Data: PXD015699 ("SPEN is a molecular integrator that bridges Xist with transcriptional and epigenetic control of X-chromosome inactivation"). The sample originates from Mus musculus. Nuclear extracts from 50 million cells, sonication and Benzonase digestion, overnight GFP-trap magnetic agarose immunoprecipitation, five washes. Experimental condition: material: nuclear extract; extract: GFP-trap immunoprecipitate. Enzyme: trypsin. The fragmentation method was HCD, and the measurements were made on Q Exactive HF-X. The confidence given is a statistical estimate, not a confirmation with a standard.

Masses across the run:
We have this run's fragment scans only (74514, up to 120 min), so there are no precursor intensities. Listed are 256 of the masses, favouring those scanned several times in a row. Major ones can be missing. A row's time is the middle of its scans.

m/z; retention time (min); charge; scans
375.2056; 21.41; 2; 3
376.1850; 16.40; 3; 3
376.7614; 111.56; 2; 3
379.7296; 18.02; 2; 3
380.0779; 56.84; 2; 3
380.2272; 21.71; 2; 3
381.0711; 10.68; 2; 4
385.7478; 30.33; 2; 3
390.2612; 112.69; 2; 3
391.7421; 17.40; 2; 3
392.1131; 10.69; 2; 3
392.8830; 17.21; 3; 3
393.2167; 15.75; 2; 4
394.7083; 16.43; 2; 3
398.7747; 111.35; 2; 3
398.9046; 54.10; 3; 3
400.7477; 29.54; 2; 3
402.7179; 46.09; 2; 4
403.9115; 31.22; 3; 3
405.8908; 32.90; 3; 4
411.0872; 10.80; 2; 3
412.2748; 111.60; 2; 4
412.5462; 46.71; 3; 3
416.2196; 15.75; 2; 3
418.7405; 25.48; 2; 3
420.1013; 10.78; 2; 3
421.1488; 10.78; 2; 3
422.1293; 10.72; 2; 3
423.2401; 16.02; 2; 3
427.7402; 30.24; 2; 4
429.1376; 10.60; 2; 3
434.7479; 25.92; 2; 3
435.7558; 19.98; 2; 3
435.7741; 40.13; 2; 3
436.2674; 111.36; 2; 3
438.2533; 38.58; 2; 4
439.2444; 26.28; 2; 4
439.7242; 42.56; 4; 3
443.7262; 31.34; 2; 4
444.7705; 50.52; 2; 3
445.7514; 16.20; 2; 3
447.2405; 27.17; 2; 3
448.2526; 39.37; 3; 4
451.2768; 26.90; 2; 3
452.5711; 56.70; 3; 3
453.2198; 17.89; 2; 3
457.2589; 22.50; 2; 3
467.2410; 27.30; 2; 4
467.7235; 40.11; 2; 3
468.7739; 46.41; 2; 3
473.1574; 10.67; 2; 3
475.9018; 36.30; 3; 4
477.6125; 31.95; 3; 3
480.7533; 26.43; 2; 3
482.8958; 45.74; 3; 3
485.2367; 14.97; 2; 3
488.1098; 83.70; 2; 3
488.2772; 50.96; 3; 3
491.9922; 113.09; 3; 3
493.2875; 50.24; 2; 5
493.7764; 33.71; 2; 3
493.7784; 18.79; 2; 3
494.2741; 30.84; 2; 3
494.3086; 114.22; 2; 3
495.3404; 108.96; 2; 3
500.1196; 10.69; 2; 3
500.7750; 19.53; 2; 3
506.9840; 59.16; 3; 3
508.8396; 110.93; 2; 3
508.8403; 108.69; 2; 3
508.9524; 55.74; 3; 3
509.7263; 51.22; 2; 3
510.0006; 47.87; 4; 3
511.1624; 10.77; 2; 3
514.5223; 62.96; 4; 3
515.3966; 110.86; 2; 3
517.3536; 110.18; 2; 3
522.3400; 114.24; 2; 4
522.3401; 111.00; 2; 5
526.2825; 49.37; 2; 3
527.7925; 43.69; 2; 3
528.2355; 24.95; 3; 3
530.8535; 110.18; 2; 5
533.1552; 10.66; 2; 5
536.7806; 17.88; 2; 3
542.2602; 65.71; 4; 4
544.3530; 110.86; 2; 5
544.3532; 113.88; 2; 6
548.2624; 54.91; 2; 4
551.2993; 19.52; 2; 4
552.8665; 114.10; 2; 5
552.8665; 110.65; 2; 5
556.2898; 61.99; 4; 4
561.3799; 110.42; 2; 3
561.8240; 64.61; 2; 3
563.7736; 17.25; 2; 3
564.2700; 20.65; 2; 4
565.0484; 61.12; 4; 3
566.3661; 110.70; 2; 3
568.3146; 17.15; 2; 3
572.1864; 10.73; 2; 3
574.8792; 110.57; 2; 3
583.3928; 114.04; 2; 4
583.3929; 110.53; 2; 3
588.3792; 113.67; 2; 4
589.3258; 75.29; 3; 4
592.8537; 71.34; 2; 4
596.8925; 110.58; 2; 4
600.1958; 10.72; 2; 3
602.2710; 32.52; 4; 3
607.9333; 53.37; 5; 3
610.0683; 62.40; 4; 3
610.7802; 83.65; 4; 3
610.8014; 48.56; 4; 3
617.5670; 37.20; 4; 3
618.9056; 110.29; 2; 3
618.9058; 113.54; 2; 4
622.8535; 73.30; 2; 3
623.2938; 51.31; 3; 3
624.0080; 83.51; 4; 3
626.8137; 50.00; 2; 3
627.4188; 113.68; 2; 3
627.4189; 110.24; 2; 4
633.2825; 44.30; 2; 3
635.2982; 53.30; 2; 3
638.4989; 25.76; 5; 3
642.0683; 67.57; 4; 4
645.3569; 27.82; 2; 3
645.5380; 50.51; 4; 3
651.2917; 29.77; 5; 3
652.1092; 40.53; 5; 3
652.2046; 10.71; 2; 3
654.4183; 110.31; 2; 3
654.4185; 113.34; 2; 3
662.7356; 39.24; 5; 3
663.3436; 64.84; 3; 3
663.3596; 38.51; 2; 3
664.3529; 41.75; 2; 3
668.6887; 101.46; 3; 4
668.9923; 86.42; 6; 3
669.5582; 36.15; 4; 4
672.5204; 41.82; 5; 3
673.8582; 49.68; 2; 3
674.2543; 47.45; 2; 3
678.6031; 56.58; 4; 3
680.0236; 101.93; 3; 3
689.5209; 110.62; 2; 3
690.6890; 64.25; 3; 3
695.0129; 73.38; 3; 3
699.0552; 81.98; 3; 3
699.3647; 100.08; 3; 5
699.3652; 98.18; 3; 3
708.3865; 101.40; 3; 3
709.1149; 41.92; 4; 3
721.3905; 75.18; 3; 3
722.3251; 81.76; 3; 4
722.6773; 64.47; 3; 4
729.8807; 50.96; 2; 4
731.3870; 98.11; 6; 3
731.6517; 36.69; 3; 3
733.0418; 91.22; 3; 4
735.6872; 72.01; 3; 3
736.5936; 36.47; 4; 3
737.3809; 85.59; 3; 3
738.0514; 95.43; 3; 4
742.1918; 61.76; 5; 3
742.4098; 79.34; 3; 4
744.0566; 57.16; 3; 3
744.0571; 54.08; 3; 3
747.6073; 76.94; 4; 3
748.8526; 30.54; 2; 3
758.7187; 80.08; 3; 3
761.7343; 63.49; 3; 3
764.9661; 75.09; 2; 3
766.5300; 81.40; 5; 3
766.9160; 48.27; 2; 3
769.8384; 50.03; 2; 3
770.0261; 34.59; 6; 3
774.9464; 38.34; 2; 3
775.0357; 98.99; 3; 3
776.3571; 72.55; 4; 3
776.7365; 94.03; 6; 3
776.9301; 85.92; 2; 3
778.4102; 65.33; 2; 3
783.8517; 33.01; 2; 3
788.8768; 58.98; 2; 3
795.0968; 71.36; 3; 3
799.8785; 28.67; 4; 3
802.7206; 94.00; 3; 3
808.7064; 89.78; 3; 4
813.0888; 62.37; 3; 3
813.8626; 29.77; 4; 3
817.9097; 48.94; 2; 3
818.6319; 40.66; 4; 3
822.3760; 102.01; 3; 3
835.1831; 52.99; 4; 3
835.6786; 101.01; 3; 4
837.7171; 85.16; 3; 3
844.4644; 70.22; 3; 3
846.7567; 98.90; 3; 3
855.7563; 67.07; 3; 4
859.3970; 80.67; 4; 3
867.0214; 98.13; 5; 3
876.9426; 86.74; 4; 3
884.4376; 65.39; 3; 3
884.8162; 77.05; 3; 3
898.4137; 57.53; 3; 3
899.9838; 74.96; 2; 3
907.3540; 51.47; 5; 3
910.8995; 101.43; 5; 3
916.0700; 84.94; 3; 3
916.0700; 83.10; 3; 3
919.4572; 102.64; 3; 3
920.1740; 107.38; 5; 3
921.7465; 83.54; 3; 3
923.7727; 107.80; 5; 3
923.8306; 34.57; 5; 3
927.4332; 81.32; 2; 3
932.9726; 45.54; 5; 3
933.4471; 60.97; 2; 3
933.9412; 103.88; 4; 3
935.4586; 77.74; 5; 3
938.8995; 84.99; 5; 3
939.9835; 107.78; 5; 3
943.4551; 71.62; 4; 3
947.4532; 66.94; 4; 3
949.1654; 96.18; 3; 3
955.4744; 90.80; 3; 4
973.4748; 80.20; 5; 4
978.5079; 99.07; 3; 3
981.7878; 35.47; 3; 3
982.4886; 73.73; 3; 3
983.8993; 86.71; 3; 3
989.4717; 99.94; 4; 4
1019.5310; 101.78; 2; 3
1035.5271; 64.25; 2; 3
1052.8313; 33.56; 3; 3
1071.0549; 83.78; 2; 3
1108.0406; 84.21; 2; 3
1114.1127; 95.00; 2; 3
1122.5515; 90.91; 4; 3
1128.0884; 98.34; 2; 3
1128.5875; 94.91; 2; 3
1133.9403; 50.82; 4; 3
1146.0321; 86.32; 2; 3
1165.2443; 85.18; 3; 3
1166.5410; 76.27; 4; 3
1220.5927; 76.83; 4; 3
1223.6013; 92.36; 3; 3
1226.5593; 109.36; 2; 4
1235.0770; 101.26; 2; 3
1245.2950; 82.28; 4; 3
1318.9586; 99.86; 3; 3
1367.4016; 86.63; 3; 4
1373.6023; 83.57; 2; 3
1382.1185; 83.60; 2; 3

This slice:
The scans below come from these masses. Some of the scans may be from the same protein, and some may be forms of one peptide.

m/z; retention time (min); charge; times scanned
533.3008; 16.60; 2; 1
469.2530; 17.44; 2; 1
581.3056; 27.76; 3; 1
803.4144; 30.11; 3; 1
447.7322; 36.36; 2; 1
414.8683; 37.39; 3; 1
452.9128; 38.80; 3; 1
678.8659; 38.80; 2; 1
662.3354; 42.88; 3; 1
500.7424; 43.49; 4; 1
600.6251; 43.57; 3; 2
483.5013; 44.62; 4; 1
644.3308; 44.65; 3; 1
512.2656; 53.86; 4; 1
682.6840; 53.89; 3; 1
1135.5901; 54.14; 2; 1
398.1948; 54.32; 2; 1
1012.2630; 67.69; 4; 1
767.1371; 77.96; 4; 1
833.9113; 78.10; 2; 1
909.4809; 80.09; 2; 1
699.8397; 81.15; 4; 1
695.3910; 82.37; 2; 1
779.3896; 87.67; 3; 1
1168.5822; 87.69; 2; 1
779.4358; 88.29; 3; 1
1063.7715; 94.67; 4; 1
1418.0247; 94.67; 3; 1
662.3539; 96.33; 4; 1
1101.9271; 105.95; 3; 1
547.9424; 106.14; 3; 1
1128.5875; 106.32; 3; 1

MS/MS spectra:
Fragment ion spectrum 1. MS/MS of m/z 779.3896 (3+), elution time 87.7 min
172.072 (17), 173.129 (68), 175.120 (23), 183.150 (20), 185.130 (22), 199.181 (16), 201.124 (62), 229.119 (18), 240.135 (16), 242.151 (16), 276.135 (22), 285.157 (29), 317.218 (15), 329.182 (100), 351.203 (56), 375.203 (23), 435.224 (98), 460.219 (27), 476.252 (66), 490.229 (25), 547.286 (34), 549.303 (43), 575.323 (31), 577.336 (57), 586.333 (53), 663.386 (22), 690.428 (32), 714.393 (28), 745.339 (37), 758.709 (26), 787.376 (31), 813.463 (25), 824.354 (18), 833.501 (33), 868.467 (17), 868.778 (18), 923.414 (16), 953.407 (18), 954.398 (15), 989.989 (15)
Assignment: LDIGSYESEYTSSTLLPYGIK
Chance of being right: 60%
Fragment assignments:
- 201.124: a2+
- 229.119: b2+
- 317.218: y3+
- 577.336: y5+
- 690.428: y6+

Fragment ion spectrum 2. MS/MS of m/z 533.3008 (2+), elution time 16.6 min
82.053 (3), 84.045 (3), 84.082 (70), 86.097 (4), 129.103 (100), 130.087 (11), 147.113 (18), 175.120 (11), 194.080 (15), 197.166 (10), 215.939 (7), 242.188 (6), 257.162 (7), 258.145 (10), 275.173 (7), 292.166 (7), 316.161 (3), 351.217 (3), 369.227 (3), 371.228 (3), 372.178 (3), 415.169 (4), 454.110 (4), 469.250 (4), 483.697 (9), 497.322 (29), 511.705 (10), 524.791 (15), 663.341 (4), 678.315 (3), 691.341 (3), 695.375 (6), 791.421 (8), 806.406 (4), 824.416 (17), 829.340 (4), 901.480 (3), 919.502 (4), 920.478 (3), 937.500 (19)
Assignment: KLEEYKQK
Chance of being right: 99%
Fragment assignments:
- 84.045: Imm-E-H2O
- 84.082: Imm-K-NH3
- 86.097: Imm-L/I
- 129.103: y1-H2O+
- 130.087: y1-NH3+
- 147.113: y1+
- 242.188: b2+
- 257.162: y2-H2O+
- 258.145: y2-NH3+
- 275.173: y2+
- 371.228: b3+
- 372.178: int LEE
- 469.250: y7++
- 524.791: parent-NH3++
- 663.341: b5+
- 695.375: y5+
- 791.421: b6+
- 806.406: y6-H2O+
- 824.416: y6+
- 901.480: b7-H2O+
- 919.502: b7+
- 920.478: y7-NH3+
- 937.500: y7+

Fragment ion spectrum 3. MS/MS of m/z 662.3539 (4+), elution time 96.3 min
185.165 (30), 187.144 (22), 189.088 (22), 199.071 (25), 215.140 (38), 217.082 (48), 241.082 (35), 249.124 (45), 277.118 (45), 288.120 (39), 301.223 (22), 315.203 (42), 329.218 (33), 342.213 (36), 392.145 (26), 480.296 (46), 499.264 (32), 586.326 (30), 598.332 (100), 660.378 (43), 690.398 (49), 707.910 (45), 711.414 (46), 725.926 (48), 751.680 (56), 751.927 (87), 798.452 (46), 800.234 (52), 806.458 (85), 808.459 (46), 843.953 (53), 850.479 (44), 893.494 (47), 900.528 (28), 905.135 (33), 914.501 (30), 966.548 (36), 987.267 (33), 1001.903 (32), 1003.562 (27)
Assignment: not identified

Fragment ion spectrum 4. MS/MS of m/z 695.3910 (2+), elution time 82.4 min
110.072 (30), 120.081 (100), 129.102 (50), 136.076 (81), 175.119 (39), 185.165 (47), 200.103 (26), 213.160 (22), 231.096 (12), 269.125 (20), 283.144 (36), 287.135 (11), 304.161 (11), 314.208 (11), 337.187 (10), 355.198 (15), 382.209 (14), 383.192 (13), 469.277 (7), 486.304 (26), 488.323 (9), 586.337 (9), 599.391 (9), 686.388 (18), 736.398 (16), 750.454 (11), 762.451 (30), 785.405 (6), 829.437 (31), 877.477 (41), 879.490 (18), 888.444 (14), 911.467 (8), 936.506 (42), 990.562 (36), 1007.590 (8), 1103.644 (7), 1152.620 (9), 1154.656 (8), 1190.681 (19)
Assignment: QASIIDYLPTLR
Chance of being right: 99%
Fragment assignments:
- 136.076: Imm-Y
- 175.119: y1+
- 200.103: b2+
- 269.125: b3-H2O+
- 287.135: b3+
- 314.208: int SII
- 382.209: b4-H2O+
- 383.192: b4-NH3+
- 469.277: y4-NH3+
- 486.304: y4+
- 599.391: y5+
- 686.388: parent-H2O++
- 762.451: y6+
- 877.477: y7+
- 990.562: y8+
- 1103.644: y9+
- 1190.681: y10+
Further peaks fit a co-eluting peptide: FYTEEFDFKEYVISIR, 3+, precursor 696.01. Ions: y4+ 488.323, y6+ 750.454, y7+ 879.490, y8+ 1007.590, y9+ 1154.656

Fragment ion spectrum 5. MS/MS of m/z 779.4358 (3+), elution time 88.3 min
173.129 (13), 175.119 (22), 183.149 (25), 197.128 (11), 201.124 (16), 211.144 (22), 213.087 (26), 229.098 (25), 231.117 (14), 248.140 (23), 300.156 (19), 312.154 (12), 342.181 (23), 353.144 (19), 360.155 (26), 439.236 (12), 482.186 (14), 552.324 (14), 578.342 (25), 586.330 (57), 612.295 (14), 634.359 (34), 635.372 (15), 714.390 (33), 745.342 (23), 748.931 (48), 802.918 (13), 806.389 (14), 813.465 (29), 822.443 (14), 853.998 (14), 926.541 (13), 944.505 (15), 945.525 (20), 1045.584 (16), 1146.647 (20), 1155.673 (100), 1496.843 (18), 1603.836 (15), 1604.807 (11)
Assignment: QSATEIPLPMLPLADTEKLIR
Chance of being right: 90%
Fragment assignments:
- 175.119: y1+
- 300.156: int LAD
- 439.236: int PLPM
- 552.324: int PLPML
- 578.342: y10++
- 612.295: b6-H2O+
- 748.931: y13++
- 822.443: b8-H2O+
- 853.998: y15++
- 1155.673: y10+
- 1496.843: y13+

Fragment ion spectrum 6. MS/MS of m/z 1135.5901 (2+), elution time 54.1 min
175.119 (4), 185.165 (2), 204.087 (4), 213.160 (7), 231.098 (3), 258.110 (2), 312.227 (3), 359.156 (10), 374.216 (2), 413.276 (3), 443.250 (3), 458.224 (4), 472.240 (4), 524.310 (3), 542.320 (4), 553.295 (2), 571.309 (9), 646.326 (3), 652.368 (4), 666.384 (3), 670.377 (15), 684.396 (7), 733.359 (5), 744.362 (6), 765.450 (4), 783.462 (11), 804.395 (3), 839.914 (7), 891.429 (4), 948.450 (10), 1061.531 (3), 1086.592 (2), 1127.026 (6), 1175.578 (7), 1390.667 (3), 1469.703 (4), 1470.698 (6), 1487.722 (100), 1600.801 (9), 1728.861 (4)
Assignment: VLVTEQIPSQNLGSASSGQAQR
Chance of being right: 99%
Fragment assignments:
- 175.119: y1+
- 185.165: a2+
- 213.160: b2+
- 231.098: int TE
- 258.110: int EQ
- 312.227: b3+
- 359.156: int TEQ
- 374.216: y3+
- 413.276: b4+
- 443.250: int LVTE
- 458.224: int VTEQ
- 472.240: int TEQI
- 524.310: b5-H2O+
- 542.320: b5+
- 646.326: y6+
- 652.368: b6-H2O+
- 670.377: b6+
- 733.359: y7+
- 744.362: y15++
- 765.450: b7-H2O+
- 783.462: b7+
- 804.395: y8+
- 891.429: y9+
- 948.450: y10+
- 1061.531: y11+
- 1175.578: y12+
- 1390.667: y14+
- 1469.703: y15-H2O+
- 1470.698: y15-NH3+
- 1487.722: y15+
- 1600.801: y16+
- 1728.861: y17+

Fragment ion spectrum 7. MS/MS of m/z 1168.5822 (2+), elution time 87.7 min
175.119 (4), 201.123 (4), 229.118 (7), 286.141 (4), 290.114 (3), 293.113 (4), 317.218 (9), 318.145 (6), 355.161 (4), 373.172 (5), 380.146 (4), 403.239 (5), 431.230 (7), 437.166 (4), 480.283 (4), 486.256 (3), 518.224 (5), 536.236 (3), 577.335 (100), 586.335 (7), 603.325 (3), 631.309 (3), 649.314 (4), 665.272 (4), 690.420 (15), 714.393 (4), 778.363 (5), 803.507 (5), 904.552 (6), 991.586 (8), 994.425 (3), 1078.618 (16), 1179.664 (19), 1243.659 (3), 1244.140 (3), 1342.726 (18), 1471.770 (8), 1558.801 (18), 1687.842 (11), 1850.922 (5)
Assignment: LDIGSYESEYTSSTLLPYGIK
Chance of being right: 99%
Fragment assignments:
- 201.123: a2+
- 229.118: b2+
- 286.141: int DIG
- 293.113: int YE
- 317.218: y3+
- 318.145: int PYG
- 373.172: int DIGS
- 380.146: int SYE
- 431.230: int LPYG
- 437.166: int GSYE
- 480.283: y4+
- 486.256: b5+
- 577.335: y5+
- 631.309: b6-H2O+
- 649.314: b6+
- 690.420: y6+
- 778.363: b7+
- 803.507: y7+
- 904.552: y8+
- 991.586: y9+
- 1078.618: y10+
- 1179.664: y11+
- 1342.726: y12+
- 1471.770: y13+
- 1558.801: y14+
- 1687.842: y15+
- 1850.922: y16+

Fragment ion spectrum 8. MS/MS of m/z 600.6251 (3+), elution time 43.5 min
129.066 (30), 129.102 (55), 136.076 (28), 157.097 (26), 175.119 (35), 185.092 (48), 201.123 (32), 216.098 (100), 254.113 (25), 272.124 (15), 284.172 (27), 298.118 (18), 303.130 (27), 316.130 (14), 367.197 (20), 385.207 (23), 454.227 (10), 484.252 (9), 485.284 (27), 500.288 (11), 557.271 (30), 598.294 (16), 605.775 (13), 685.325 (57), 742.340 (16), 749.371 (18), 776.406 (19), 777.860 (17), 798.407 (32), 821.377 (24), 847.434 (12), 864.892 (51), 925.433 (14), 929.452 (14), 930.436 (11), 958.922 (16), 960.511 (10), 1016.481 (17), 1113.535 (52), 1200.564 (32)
Assignment: TNSPSISPSMLSNAEHK
Chance of being right: 99%
Fragment assignments:
- 129.102: y1-H2O+
- 157.097: int SP-CO
- 185.092: int SP
- 201.123: int SI
- 216.098: b2+
- 254.113: int SPS-H2O
- 272.124: int SPS
- 284.172: y2+
- 303.130: b3+
- 316.130: int PSM
- 385.207: int SPSI
- 484.252: y4+
- 557.271: y10++
- 598.294: y5+
- 685.325: y6+
- 749.371: y14++
- 798.407: y7+
- 929.452: y8+
- 1016.481: y9+
- 1113.535: y10+
- 1200.564: y11+

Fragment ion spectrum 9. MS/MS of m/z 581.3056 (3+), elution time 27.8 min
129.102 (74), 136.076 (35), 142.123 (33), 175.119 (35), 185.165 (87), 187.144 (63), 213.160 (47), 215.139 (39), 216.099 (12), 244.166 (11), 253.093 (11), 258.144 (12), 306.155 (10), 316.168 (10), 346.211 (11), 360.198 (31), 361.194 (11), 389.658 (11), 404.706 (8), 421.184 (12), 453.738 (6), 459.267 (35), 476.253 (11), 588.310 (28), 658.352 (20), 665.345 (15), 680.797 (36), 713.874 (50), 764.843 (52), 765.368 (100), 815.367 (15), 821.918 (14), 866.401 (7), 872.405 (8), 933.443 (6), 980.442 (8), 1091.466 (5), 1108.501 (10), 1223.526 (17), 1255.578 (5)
Assignment: VLCPSNSQRVPSQAQK
Chance of being right: 90%
Fragment assignments:
- 129.102: y1-H2O+
- 185.165: a2+
- 213.160: b2+
- 258.144: y2-NH3+
- 316.168: b3+
- 346.211: y3+
- 476.253: y13+++
- 658.352: y6+
- 665.345: y12++
- 713.874: y13++
- 765.368: y14++
- 821.918: y15++

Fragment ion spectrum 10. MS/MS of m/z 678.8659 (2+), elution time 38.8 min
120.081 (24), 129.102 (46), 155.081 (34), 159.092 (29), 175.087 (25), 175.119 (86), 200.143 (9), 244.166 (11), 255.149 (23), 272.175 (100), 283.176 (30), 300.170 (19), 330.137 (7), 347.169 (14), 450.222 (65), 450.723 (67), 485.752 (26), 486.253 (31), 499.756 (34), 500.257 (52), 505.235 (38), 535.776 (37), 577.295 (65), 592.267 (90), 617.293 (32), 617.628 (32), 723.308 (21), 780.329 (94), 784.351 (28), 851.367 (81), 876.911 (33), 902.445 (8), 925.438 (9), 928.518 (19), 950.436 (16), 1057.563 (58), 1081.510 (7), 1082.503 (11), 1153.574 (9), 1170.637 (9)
Assignment: WIEEAQLSRPK
Chance of being right: 90%
Fragment assignments:
- 129.102: y1-H2O+
- 159.092: Imm-W
- 244.166: y2+
- 272.175: a2+
- 300.170: b2+
- 928.518: y8+
- 1057.563: y9+
- 1170.637: y10+

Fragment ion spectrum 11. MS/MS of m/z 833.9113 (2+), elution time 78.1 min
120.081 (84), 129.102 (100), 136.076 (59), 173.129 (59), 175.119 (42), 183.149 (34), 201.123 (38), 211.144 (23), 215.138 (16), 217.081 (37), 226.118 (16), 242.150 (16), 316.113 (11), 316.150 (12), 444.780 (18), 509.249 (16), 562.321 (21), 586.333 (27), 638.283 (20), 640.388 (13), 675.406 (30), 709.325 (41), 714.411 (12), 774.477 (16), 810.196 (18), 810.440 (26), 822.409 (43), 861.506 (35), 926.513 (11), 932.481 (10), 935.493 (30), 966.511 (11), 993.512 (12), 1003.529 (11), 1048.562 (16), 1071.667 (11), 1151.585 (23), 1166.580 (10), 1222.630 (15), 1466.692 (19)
Assignment: TVDEACLLLAEYNGR
Chance of being right: 99%
Fragment assignments:
- 136.076: Imm-Y
- 173.129: a2+
- 175.119: y1+
- 201.123: b2+
- 316.113: int DEA
- 316.150: b3+
- 509.249: y4+
- 638.283: y5+
- 709.325: y6+
- 822.409: y7+
- 935.493: y8+
- 1151.585: y10+
- 1222.630: y11+
- 1466.692: y13+

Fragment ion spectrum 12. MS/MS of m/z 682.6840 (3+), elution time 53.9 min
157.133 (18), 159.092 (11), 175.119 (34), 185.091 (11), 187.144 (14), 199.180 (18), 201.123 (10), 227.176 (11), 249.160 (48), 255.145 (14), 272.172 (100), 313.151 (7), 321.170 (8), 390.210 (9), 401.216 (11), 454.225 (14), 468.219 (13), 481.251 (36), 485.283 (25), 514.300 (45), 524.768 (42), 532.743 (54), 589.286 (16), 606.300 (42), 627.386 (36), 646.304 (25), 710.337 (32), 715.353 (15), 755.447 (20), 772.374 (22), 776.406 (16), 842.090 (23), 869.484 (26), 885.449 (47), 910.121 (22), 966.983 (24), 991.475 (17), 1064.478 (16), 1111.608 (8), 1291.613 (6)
Assignment: LYSDRHYELNQLLEPR
Chance of being right: 99%
Fragment assignments:
- 175.119: y1+
- 199.180: int LL-CO
- 227.176: int LL
- 249.160: a2+
- 255.145: y2-NH3+
- 272.172: y2+
- 401.216: y3+
- 468.219: b7++
- 514.300: y4+
- 532.743: b8++
- 589.286: b9++
- 627.386: y5+
- 646.304: b10++
- 710.337: b11++
- 755.447: y6+
- 772.374: b6+
- 869.484: y7+
- 885.449: y14++
- 966.983: y15++
- 1064.478: b8+
- 1111.608: y9+
- 1291.613: b10+

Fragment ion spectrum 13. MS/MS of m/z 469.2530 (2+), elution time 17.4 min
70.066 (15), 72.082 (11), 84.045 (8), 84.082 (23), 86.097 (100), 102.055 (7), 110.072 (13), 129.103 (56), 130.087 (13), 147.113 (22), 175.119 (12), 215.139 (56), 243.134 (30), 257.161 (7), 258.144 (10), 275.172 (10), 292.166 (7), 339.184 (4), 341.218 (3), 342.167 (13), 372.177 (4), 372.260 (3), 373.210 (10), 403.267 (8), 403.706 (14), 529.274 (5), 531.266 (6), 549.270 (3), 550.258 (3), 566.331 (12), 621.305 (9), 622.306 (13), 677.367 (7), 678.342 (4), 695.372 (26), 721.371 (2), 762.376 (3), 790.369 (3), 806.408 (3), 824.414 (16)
Compared with scan 2, this peptide measures about 128.10 Da lighter. Recurring here: scan 2's y1+, y2+, y5+ and y6+. Moved by the same mass: that scan's b3+ to 243.134 (b2+ here).
Assignment: LEEYKQK
Chance of being right: 99%
Fragment assignments:
- 84.045: Imm-E-H2O
- 84.082: Imm-K-NH3
- 86.097: Imm-L/I
- 102.055: Imm-E
- 129.103: y1-H2O+
- 130.087: y1-NH3+
- 147.113: y1+
- 215.139: a2+
- 243.134: b2+
- 257.161: y2-H2O+
- 258.144: y2-NH3+
- 275.172: y2+
- 292.166: int YK
- 339.184: y5-H2O++
- 372.177: b3+
- 403.267: y3+
- 403.706: y6-H2O++
- 549.270: int EYKQ
- 566.331: y4+
- 677.367: y5-H2O+
- 678.342: y5-NH3+
- 695.372: y5+
- 806.408: y6-H2O+
- 824.414: y6+

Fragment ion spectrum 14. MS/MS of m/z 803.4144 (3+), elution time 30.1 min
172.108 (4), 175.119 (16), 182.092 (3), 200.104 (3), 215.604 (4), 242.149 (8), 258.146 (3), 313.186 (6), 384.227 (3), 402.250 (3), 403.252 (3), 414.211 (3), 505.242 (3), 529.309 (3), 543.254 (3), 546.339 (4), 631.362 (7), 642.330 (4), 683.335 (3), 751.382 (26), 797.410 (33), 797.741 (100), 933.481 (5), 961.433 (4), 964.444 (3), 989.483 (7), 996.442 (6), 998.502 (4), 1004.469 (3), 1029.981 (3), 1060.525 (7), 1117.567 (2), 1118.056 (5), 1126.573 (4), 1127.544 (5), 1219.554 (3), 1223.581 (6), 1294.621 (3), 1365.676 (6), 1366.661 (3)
Assignment: RQEEGERPIELQEERPSAVR
Chance of being right: 90%
Fragment assignments:
- 175.119: y1+
- 242.149: int LQ
- 258.146: int SAV
- 414.211: b3+
- 529.309: y5+
- 543.254: b4+
- 751.382: y19+++
- 797.410: parent-H2O+++
- 797.741: parent-NH3+++
- 1117.567: b19++
- 1118.056: y19-NH3++
- 1126.573: y19++

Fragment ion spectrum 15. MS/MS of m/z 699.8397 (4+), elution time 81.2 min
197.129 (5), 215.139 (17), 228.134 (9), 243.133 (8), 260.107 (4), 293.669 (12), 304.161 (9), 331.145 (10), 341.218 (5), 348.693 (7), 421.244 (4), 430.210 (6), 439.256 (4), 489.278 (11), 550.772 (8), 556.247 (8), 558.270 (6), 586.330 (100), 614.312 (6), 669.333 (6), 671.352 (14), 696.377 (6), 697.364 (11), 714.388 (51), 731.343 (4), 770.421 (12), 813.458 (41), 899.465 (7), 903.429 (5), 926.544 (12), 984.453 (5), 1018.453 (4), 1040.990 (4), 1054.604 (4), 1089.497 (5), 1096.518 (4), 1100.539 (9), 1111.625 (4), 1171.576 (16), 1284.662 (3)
Assignment: ELLTMQLADWHQLQADSFIHDER
Chance of being right: 90%
Fragment assignments:
- 215.139: a2+
- 243.133: b2+
- 304.161: y2+
- 439.256: b4-H2O+
- 556.247: y4+
- 669.333: y5+
- 903.429: y7+
- 984.453: y16++
- 1018.453: y8+
- 1040.990: y17++
- 1089.497: y9+
- 1096.518: y18-NH3++

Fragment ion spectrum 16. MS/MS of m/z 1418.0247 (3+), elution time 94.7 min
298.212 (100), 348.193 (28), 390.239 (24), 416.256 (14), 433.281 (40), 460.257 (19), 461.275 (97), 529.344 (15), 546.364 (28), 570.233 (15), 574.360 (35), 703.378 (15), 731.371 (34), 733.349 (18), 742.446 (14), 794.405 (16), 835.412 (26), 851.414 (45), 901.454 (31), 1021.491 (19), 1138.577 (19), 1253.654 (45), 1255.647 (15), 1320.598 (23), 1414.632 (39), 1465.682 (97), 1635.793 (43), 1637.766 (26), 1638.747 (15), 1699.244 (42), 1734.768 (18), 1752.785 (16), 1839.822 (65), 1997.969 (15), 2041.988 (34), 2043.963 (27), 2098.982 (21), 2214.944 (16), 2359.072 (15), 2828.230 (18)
Assignment: ALLYLPIAPEVEDPEENPYGPPPDAVPSSLMDEGASSEKK
Chance of being right: 90%
Fragment assignments:
- 298.212: b3+
- 390.239: int LLY
- 433.281: a4+
- 461.275: b4+
- 546.364: a5+
- 574.360: b5+
- 733.349: y14++
- 835.412: y8+
- 1021.491: y20++
- 1414.632: y27++
- 1465.682: y14+
- 1635.793: y16+
- 1699.244: y32++
- 1734.768: y33++
- 1839.822: y35++
- 2041.988: y20+
- 2098.982: y21+
- 2359.072: y23+

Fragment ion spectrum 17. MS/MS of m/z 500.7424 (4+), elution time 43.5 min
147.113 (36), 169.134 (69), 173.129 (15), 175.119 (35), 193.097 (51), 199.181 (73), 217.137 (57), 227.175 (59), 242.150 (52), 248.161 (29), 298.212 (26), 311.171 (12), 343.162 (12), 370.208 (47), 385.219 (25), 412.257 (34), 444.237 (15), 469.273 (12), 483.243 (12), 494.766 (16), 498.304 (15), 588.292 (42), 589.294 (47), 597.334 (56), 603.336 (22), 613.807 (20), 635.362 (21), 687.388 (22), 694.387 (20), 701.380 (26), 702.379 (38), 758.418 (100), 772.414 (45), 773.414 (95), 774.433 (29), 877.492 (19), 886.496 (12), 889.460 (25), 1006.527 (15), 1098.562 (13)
Assignment: IQQVDCSGYELEHLHTK
Chance of being right: 99%
Fragment assignments:
- 147.113: y1+
- 242.150: b2+
- 248.161: y2+
- 343.162: int QVD
- 370.208: b3+
- 385.219: y3+
- 469.273: b4+
- 494.766: y8-H2O++
- 498.304: y4+
- 613.807: y10++
- 635.362: y5+
- 877.492: y7+
- 1006.527: y8+

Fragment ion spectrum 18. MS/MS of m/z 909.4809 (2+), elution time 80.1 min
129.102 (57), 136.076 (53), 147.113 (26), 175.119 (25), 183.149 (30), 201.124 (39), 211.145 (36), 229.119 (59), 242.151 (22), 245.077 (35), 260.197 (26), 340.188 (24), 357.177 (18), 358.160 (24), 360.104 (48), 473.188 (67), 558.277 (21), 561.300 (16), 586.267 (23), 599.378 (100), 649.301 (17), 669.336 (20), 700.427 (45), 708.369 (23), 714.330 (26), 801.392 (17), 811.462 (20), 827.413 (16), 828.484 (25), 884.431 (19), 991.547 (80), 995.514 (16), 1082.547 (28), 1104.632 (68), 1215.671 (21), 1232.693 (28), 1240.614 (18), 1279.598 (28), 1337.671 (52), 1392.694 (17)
Assignment: LDEDLQLYQTPLELK
Chance of being right: 99%
Fragment assignments:
- 129.102: y1-H2O+
- 136.076: Imm-Y
- 147.113: y1+
- 183.149: int PL-CO
- 201.124: a2+
- 211.145: int PL
- 229.119: b2+
- 242.151: int LQ
- 245.077: int DE
- 260.197: y2+
- 340.188: int PLE
- 357.177: int DLQ
- 358.160: b3+
- 360.104: int DED
- 473.188: b4+
- 558.277: a5+
- 586.267: b5+
- 599.378: y5+
- 700.427: y6+
- 714.330: b6+
- 811.462: y7-NH3+
- 827.413: b7+
- 828.484: y7+
- 991.547: y8+
- 1104.632: y9+
- 1215.671: y10-NH3+
- 1232.693: y10+

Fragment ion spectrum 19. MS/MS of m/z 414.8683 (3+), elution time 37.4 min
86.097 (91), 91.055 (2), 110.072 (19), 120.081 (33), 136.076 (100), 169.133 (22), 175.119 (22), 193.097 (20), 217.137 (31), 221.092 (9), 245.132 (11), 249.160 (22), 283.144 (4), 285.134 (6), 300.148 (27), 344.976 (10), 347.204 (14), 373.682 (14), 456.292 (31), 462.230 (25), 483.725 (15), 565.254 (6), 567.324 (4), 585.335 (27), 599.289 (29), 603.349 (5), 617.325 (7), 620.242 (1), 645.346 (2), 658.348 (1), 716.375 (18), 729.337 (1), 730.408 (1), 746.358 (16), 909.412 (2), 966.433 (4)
Assignment: LYGYFHDATR
Chance of being right: 99%
Fragment assignments:
- 86.097: Imm-L/I
- 110.072: Imm-H
- 120.081: Imm-F
- 136.076: Imm-Y
- 175.119: y1+
- 193.097: int YG-CO
- 221.092: int YG
- 249.160: a2+
- 285.134: int FH
- 300.148: y5++
- 347.204: y3+
- 373.682: y6++
- 462.230: y4+
- 483.725: y8++
- 565.254: y9++
- 599.289: y5+
- 729.337: y6-NH3+
- 746.358: y6+
- 966.433: y8+

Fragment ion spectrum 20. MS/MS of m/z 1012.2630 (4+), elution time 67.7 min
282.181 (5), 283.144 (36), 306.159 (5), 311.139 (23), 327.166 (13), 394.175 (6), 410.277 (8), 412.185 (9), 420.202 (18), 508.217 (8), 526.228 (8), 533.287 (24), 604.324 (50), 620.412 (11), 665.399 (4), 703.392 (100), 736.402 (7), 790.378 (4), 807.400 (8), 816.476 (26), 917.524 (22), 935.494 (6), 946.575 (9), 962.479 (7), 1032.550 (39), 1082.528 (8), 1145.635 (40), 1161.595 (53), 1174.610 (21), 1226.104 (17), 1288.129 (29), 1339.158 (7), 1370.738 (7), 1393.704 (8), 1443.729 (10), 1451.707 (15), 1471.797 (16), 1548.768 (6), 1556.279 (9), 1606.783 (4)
Assignment: FYTNPIAKPIPQTPESVGNKNNSSSNVEDTIVALNMR
Chance of being right: 99%
Fragment assignments:
- 282.181: int PIA
- 283.144: a2+
- 306.159: y2+
- 311.139: b2+
- 327.166: int PQT
- 394.175: b3-H2O+
- 410.277: int PIAK
- 412.185: b3+
- 420.202: y3+
- 508.217: b4-H2O+
- 526.228: b4+
- 533.287: y4+
- 604.324: y5+
- 620.412: int PIAKPI
- 703.392: y6+
- 736.402: b13++
- 790.378: b7-NH3+
- 807.400: b7+
- 816.476: y7+
- 917.524: y8+
- 935.494: b8+
- 962.479: b27+++
- 1032.550: b9+
- 1145.635: b10+
- 1161.595: y10+
- 1288.129: y24++
- 1370.738: b12+
- 1393.704: b26++
- 1443.729: y13-H2O+
- 1471.797: b13+
- 1548.768: y14+
- 1556.279: y29++
- 1606.783: b30-H2O++

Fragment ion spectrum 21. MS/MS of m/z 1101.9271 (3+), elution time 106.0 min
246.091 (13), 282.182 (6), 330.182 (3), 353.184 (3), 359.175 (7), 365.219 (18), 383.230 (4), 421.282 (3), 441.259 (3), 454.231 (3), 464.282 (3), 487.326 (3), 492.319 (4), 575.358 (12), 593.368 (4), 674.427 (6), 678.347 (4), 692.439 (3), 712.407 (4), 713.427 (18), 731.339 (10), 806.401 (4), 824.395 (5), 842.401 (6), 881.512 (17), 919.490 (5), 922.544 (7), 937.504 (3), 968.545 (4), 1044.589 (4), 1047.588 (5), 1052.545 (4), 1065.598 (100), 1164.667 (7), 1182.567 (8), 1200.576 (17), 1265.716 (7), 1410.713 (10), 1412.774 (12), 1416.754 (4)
Assignment: MNIPSTSPWSVPLPLATVFTVPSPAPEVQLK
Chance of being right: 90%
Fragment assignments:
- 246.091: b2+
- 282.182: int PLA
- 353.184: int PSPA
- 359.175: b3+
- 383.230: int PLAT
- 421.282: int PLPL
- 441.259: y8++
- 454.231: int PEVQ
- 487.326: y4+
- 492.319: int PLPLA
- 593.368: int PLPLAT
- 713.427: y6+
- 731.339: b7+
- 881.512: y8+
- 968.545: y9+
- 1047.588: y10-H2O+
- 1065.598: y10+
- 1164.667: y11+
- 1182.567: b11-H2O+
- 1200.576: b11+
- 1265.716: y12+
- 1410.713: b13+
- 1412.774: y13+

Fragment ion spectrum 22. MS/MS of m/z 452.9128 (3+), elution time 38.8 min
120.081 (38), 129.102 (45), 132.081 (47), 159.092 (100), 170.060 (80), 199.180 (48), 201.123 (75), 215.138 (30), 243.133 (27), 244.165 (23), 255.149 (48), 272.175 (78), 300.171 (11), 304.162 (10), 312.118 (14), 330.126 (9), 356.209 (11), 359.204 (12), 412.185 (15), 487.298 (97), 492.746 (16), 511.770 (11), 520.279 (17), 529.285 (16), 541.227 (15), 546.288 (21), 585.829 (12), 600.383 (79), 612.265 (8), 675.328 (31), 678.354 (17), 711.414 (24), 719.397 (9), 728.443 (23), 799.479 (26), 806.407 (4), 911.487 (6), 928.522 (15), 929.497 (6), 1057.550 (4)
The same neutral mass as scan 10, at another charge and at about the same time. Recurring here: that scan's b2+, y2+ and y8+.
Assignment: WIEEAQLSRPK
Chance of being right: 99%
Fragment assignments:
- 129.102: y1-H2O+
- 159.092: Imm-W
- 201.123: int LS
- 215.138: int IE-CO
- 243.133: int IE
- 244.165: y2+
- 272.175: a2+
- 300.171: b2+
- 356.209: y6-NH3++
- 487.298: y4+
- 520.279: y9-H2O++
- 529.285: y9++
- 585.829: y10++
- 600.383: y5+
- 711.414: y6-NH3+
- 728.443: y6+
- 799.479: y7+
- 911.487: y8-NH3+
- 928.522: y8+

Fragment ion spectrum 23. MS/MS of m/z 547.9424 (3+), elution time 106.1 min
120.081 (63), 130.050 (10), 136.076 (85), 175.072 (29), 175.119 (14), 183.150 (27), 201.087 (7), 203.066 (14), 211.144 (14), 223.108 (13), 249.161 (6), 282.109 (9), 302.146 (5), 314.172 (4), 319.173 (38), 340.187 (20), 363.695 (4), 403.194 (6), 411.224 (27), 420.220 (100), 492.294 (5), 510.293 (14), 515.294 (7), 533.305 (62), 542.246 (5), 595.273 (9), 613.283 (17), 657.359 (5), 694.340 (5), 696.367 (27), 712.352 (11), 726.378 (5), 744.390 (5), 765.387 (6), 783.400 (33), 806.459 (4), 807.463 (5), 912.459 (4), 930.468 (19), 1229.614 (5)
Assignment: DSPVE[Methyl]AVFSYLTGSR
Chance of being right: 80%
Fragment assignments:
- 120.081: Imm-F
- 136.076: Imm-Y
- 175.072: a2+
- 175.119: y1+
- 203.066: b2+
- 282.109: b3-H2O+
- 302.146: y3-NH3+
- 314.172: int VE[Methyl]A
- 319.173: y3+
- 340.187: int PVE[Methyl]
- 403.194: y4-NH3+
- 411.224: int PVE[Methyl]A
- 420.220: y4+
- 510.293: int PVE[Methyl]AV
- 515.294: y5-H2O+
- 533.305: y5+
- 542.246: b5+
- 595.273: b6-H2O+
- 613.283: b6+
- 657.359: int PVE[Methyl]AVF
- 694.340: b7-H2O+
- 696.367: y6+
- 712.352: b7+
- 765.387: y7-H2O+
- 783.400: y7+
- 912.459: y8-H2O+
- 930.468: y8+

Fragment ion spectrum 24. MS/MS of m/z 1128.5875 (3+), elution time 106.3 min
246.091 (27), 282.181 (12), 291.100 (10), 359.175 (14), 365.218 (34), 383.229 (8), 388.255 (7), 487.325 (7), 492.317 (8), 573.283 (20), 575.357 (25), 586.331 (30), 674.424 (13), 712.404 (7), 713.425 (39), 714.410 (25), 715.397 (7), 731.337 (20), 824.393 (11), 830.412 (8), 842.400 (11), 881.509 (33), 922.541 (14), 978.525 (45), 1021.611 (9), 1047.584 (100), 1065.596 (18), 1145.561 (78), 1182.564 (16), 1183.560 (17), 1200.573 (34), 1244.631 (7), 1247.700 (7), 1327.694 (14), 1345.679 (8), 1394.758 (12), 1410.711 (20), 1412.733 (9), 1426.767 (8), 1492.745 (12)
Against scan 21, the neutral mass is about 79.98 Da heavier. The peaks in common include that scan's b2+, b3+, b7+, b11+, b13+, y4+, y6+ and y8+. Shifted by that mass: that scan's y10+ to 1145.561, y11+ to 1244.631, y12+ to 1345.679, y13+ to 1492.745.
Assignment: MNIPSTSPWSVPLPLATVFTVPS[Phospho]PAPEVQLK
Chance of being right: 90%
Fragment assignments:
- 246.091: b2+
- 282.181: int PLA
- 359.175: b3+
- 383.229: int PLAT
- 388.255: y3+
- 487.325: y4+
- 492.317: int PLPLA
- 573.283: y10++
- 713.425: y6+
- 731.337: b7+
- 881.509: y8+
- 978.525: y18-H2O++
- 1047.584: y10-H3PO4+
- 1145.561: y10+
- 1182.564: b11-H2O+
- 1183.560: b11-H2O+ isotope
- 1200.573: b11+
- 1244.631: y11+
- 1247.700: y12-H3PO4+
- 1345.679: y12+
- 1394.758: y13-H3PO4+
- 1410.711: b13+
- 1412.733: y26-NH3++
- 1492.745: y13+

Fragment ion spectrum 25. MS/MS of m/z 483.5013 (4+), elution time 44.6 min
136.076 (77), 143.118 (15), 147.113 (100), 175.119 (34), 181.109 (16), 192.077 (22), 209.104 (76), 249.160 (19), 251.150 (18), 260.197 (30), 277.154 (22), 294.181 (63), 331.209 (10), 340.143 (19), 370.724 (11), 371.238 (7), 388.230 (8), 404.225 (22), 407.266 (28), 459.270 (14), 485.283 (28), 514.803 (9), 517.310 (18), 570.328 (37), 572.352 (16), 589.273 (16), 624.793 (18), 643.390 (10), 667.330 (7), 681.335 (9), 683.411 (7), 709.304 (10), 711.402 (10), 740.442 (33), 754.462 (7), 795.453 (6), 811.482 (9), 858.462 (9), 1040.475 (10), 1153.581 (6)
Assignment: AHMESNKHLEALYLFK
Chance of being right: 99%
Fragment assignments:
- 136.076: Imm-Y
- 147.113: y1+
- 181.109: a2+
- 209.104: b2+
- 251.150: int HL
- 277.154: y2-NH3+
- 294.181: y2+
- 340.143: b3+
- 407.266: y3+
- 570.328: y4+
- 589.273: b10++
- 624.793: b11++
- 681.335: b12++
- 683.411: y5+

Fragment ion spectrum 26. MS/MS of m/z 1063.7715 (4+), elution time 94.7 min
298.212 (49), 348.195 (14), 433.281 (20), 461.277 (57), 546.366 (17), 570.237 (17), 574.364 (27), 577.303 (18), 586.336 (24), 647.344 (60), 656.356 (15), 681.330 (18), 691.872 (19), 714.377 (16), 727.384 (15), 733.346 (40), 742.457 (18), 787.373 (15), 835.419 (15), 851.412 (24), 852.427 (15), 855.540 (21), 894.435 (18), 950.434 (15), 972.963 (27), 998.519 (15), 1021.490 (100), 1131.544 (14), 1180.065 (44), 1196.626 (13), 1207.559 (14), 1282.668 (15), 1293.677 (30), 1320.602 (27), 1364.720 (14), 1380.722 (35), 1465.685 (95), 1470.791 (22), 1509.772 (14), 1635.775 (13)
Same neutral mass as scan 16, at another charge and at about the same time. Recurring here: scan 16's b3+, b4+, b5+, y8+, y14+, y14++, y16+ and y20++.
Assignment: ALLYLPIAPEVEDPEENPYGPPPDAVPSSLMDEGASSEKK
Chance of being right: 90%
Fragment assignments:
- 298.212: b3+
- 433.281: a4+
- 461.277: b4+
- 546.366: a5+
- 570.237: int PEVED
- 574.364: b5+
- 577.303: int PPPDAV
- 681.330: y20+++
- 733.346: y14++
- 835.419: y8+
- 855.540: b8+
- 950.434: y9+
- 972.963: y19++
- 1021.490: y20++
- 1131.544: y22++
- 1180.065: y23++
- 1465.685: y14+
- 1635.775: y16+

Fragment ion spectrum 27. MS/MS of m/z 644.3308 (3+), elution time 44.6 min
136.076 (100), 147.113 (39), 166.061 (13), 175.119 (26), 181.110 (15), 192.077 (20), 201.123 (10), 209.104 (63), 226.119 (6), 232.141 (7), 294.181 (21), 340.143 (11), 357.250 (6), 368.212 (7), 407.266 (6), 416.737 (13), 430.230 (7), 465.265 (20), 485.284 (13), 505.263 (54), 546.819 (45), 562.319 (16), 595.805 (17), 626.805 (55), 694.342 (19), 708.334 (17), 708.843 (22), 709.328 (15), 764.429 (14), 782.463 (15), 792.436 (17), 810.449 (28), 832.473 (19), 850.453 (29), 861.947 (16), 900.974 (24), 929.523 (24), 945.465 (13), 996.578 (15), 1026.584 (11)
Same neutral mass as scan 25, at another charge and at about the same time. Shared peaks include that scan's b2+, b3+, y1+, y2+ and y3+.
Assignment: AHMESNKHLEALYLFK
Chance of being right: 90%
Fragment assignments:
- 136.076: Imm-Y
- 147.113: y1+
- 181.110: a2+
- 209.104: b2+
- 294.181: y2+
- 340.143: b3+
- 407.266: y3+
- 861.947: y14++
- 996.578: y8+

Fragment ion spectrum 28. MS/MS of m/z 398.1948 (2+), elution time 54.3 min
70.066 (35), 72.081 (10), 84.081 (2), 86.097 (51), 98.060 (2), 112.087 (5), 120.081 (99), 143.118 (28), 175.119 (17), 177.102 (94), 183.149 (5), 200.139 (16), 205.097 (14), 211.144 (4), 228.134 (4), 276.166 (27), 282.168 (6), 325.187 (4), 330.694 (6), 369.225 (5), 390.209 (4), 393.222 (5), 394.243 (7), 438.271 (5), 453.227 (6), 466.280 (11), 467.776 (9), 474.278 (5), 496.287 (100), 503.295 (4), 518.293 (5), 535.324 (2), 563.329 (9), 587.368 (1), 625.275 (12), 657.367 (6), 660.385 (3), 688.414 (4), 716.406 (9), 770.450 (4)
Assignment: GLGDMFR
Chance of being right: 85%
Fragment assignments:
- 86.097: Imm-L/I
- 112.087: Imm-R-NH3
- 120.081: Imm-F
- 143.118: a2+
- 175.119: y1+
- 200.139: a3+
- 228.134: b3+
- 453.227: y3+
- 625.275: y5+
Further peaks fit a co-eluting peptide: NLPLPPPPPPR, 3+, precursor 398.90. Ions: b3+ 325.187, y3+ 369.225, b4+ 438.271, y4+ 466.280, b5+ 535.324, y5+ 563.329, y6+ 660.385

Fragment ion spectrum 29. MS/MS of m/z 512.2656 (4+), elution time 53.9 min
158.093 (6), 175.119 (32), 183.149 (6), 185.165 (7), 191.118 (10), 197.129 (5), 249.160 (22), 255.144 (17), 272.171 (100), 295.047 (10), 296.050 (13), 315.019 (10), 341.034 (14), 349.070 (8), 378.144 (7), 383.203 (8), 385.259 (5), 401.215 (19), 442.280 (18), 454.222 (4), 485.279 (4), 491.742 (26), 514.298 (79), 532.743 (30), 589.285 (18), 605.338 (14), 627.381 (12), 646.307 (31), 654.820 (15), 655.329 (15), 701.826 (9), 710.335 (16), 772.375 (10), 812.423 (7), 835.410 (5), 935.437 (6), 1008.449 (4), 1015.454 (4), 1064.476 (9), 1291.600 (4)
The same neutral mass as scan 12, at another charge and at about the same time. Shared peaks include scan 12's b10+, b10++, b11++, y1+, y2+, y3+, y4+ and y5+.
Assignment: LYSDRHYELNQLLEPR
Chance of being right: 99%
Fragment assignments:
- 158.093: y1-NH3+
- 175.119: y1+
- 249.160: a2+
- 255.144: y2-NH3+
- 272.171: y2+
- 383.203: y3-H2O+
- 401.215: y3+
- 514.298: y4+
- 532.743: b8++
- 589.285: b9++
- 627.381: y5+
- 646.307: b10++
- 701.826: b11-NH3++
- 710.335: b11++
- 772.375: b6+
- 935.437: b7+
- 1064.476: b8+
- 1291.600: b10+

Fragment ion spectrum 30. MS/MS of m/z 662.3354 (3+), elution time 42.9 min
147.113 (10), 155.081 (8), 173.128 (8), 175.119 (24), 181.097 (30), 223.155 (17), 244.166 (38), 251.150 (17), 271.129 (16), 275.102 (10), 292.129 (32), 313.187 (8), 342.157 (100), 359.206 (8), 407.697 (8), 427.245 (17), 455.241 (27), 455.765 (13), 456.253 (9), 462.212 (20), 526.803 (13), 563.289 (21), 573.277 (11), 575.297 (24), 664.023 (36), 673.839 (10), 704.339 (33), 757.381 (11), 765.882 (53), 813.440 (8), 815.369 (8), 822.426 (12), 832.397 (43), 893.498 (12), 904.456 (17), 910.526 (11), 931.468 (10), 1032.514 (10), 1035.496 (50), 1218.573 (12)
Assignment: FGHIPSKGETVQEICSPR
Chance of being right: 99%
Fragment assignments:
- 175.119: y1+
- 223.155: int HI-CO
- 251.150: int HI
- 313.187: int PSK
- 342.157: b3+
- 359.206: y3+
- 407.697: y7-H2O++
- 427.245: a4+
- 455.241: b4+
- 462.212: y4+
- 575.297: y5+
- 673.839: y12++
- 704.339: y6+
- 765.882: y14++
- 815.369: y7-NH3+
- 822.426: y15++
- 832.397: y7+
- 931.468: y8+
- 1032.514: y9+
- 1218.573: y11+

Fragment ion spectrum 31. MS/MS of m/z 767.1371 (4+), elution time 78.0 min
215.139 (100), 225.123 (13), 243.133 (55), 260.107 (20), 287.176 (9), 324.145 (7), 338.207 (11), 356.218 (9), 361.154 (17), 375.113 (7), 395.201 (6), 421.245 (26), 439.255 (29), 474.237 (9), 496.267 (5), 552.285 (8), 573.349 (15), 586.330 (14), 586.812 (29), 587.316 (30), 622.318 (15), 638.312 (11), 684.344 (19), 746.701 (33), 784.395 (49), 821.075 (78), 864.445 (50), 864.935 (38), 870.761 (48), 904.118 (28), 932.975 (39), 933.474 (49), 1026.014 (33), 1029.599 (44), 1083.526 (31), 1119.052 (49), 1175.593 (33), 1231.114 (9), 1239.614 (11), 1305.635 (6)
Relative to scan 15, the neutral mass is about 269.19 Da heavier. The peaks in common include scan 15's b2+. Shifted by that mass, divided by the ion's charge: scan 15's y2+ to 573.349 (y4+ here), y16++ to 1119.052 (y18++ here), y17++ to 1175.593 (y19++ here).
Assignment: ELLTMQLADWHQLQADSFIHDERLR
Chance of being right: 90%
Fragment assignments:
- 215.139: a2+
- 225.123: b2-H2O+
- 243.133: b2+
- 260.107: int MQ
- 287.176: y4++
- 324.145: int WH
- 338.207: b3-H2O+
- 356.218: b3+
- 361.154: int TMQ
- 439.255: b4-H2O+
- 474.237: int LTMQ
- 573.349: y4+
- 586.812: y9++
- 587.316: y9++ isotope
- 622.318: y15+++
- 684.344: y16+++
- 864.445: y14++
- 904.118: y22+++
- 932.975: y15++
- 933.474: y15++ isotope
- 1026.014: y16++
- 1083.526: y17++
- 1119.052: y18++
- 1175.593: y19++
- 1231.114: y20-NH3++
- 1239.614: y20++

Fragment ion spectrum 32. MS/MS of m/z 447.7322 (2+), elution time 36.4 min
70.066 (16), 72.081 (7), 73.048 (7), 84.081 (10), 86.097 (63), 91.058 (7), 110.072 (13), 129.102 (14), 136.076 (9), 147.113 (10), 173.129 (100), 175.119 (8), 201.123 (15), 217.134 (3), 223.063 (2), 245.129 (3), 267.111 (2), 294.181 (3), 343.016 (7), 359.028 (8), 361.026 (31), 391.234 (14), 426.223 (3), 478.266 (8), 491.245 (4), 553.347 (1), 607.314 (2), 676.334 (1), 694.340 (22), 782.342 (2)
Assignment: SLSESPFK
Chance of being right: 99%
Fragment assignments:
- 70.066: Imm-P
- 84.081: Imm-K-NH3
- 86.097: Imm-L/I
- 129.102: y1-H2O+
- 147.113: y1+
- 173.129: a2+
- 201.123: b2+
- 217.134: int PF-CO
- 245.129: int PF
- 294.181: y2+
- 391.234: y3+
- 478.266: y4+
- 607.314: y5+
- 676.334: y6-H2O+
- 694.340: y6+

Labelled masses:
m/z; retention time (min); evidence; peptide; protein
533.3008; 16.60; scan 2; KLEEYKQK; Rprd1b
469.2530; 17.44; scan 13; LEEYKQK; Rprd1b
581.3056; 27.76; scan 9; VLCPSNSQRVPSQAQK; Aurka
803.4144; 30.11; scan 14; RQEEGERPIELQEERPSAVR; Dhx40
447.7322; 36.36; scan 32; SLSESPFK; Nup98
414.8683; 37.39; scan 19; LYGYFHDATR; Aurka
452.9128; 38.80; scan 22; WIEEAQLSRPK; Zic3
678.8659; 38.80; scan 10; WIEEAQLSRPK; Zic3
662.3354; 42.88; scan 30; FGHIPSKGETVQEICSPR; Nup98
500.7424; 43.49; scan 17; IQQVDCSGYELEHLHTK; Nup98
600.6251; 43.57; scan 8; TNSPSISPSMLSNAEHK; Atxn2
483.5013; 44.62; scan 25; AHMESNKHLEALYLFK; Nup98
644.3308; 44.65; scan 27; AHMESNKHLEALYLFK; Nup98
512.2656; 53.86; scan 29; LYSDRHYELNQLLEPR; Nup98
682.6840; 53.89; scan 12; LYSDRHYELNQLLEPR; Nup98
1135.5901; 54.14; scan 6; VLVTEQIPSQNLGSASSGQAQR; Aurka
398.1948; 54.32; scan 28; GLGDMFR; Pard3
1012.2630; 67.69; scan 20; FYTNPIAKPIPQTPESVGNKNNSSSNVEDTIVALNMR; Nup98
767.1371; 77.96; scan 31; ELLTMQLADWHQLQADSFIHDERLR; Nup98
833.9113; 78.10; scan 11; TVDEACLLLAEYNGR; Rprd1b
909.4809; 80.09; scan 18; LDEDLQLYQTPLELK; Nup98
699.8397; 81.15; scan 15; ELLTMQLADWHQLQADSFIHDER; Nup98
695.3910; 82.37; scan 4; QASIIDYLPTLR; Atad5
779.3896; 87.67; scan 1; LDIGSYESEYTSSTLLPYGIK (uncertain); Eomes, if the peptide is right
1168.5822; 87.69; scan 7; LDIGSYESEYTSSTLLPYGIK; Eomes
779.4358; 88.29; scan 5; QSATEIPLPMLPLADTEKLIR; Septin1
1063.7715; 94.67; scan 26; ALLYLPIAPEVEDPEENPYGPPPDAVPSSLMDEGASSEKK; Rbbp5
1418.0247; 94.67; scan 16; ALLYLPIAPEVEDPEENPYGPPPDAVPSSLMDEGASSEKK; Rbbp5
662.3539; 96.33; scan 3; no label; -
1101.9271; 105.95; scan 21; MNIPSTSPWSVPLPLATVFTVPSPAPEVQLK; Nup98
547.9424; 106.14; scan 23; DSPVE[Methyl]AVFSYLTGSR (uncertain); Nup98, if the peptide is right
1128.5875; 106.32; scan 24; MNIPSTSPWSVPLPLATVFTVPS[Phospho]PAPEVQLK; Nup98

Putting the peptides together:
- Scans 2, 11 and 13: 3 peptides of Regulation of nuclear pre-mRNA domain-containing protein 1B (Rprd1b, Q9CSU0). These scans cover residues 229-243 and 275-282 of its 326 residues.
- Scans 6, 9 and 19: 3 peptides of Aurora kinase A (Aurka, P97477). These scans cover residues 24-61 and 187-196 of its 395 residues.
- Scans 12, 15, 17, 18, 20, 21, 24, 25, 27, 29, 30, 31 and 32: 10 peptides of Nuclear pore complex protein Nup98-Nup96 (Nup98, Q6PFD9). These scans cover residues 658-694, 1012-1029, 1076-1106, 1187-1194, 1207-1221, 1372-1396, 1497-1512, 1623-1638 and 1705-1721 of its 1816 residues. Scan 23 may belong here too.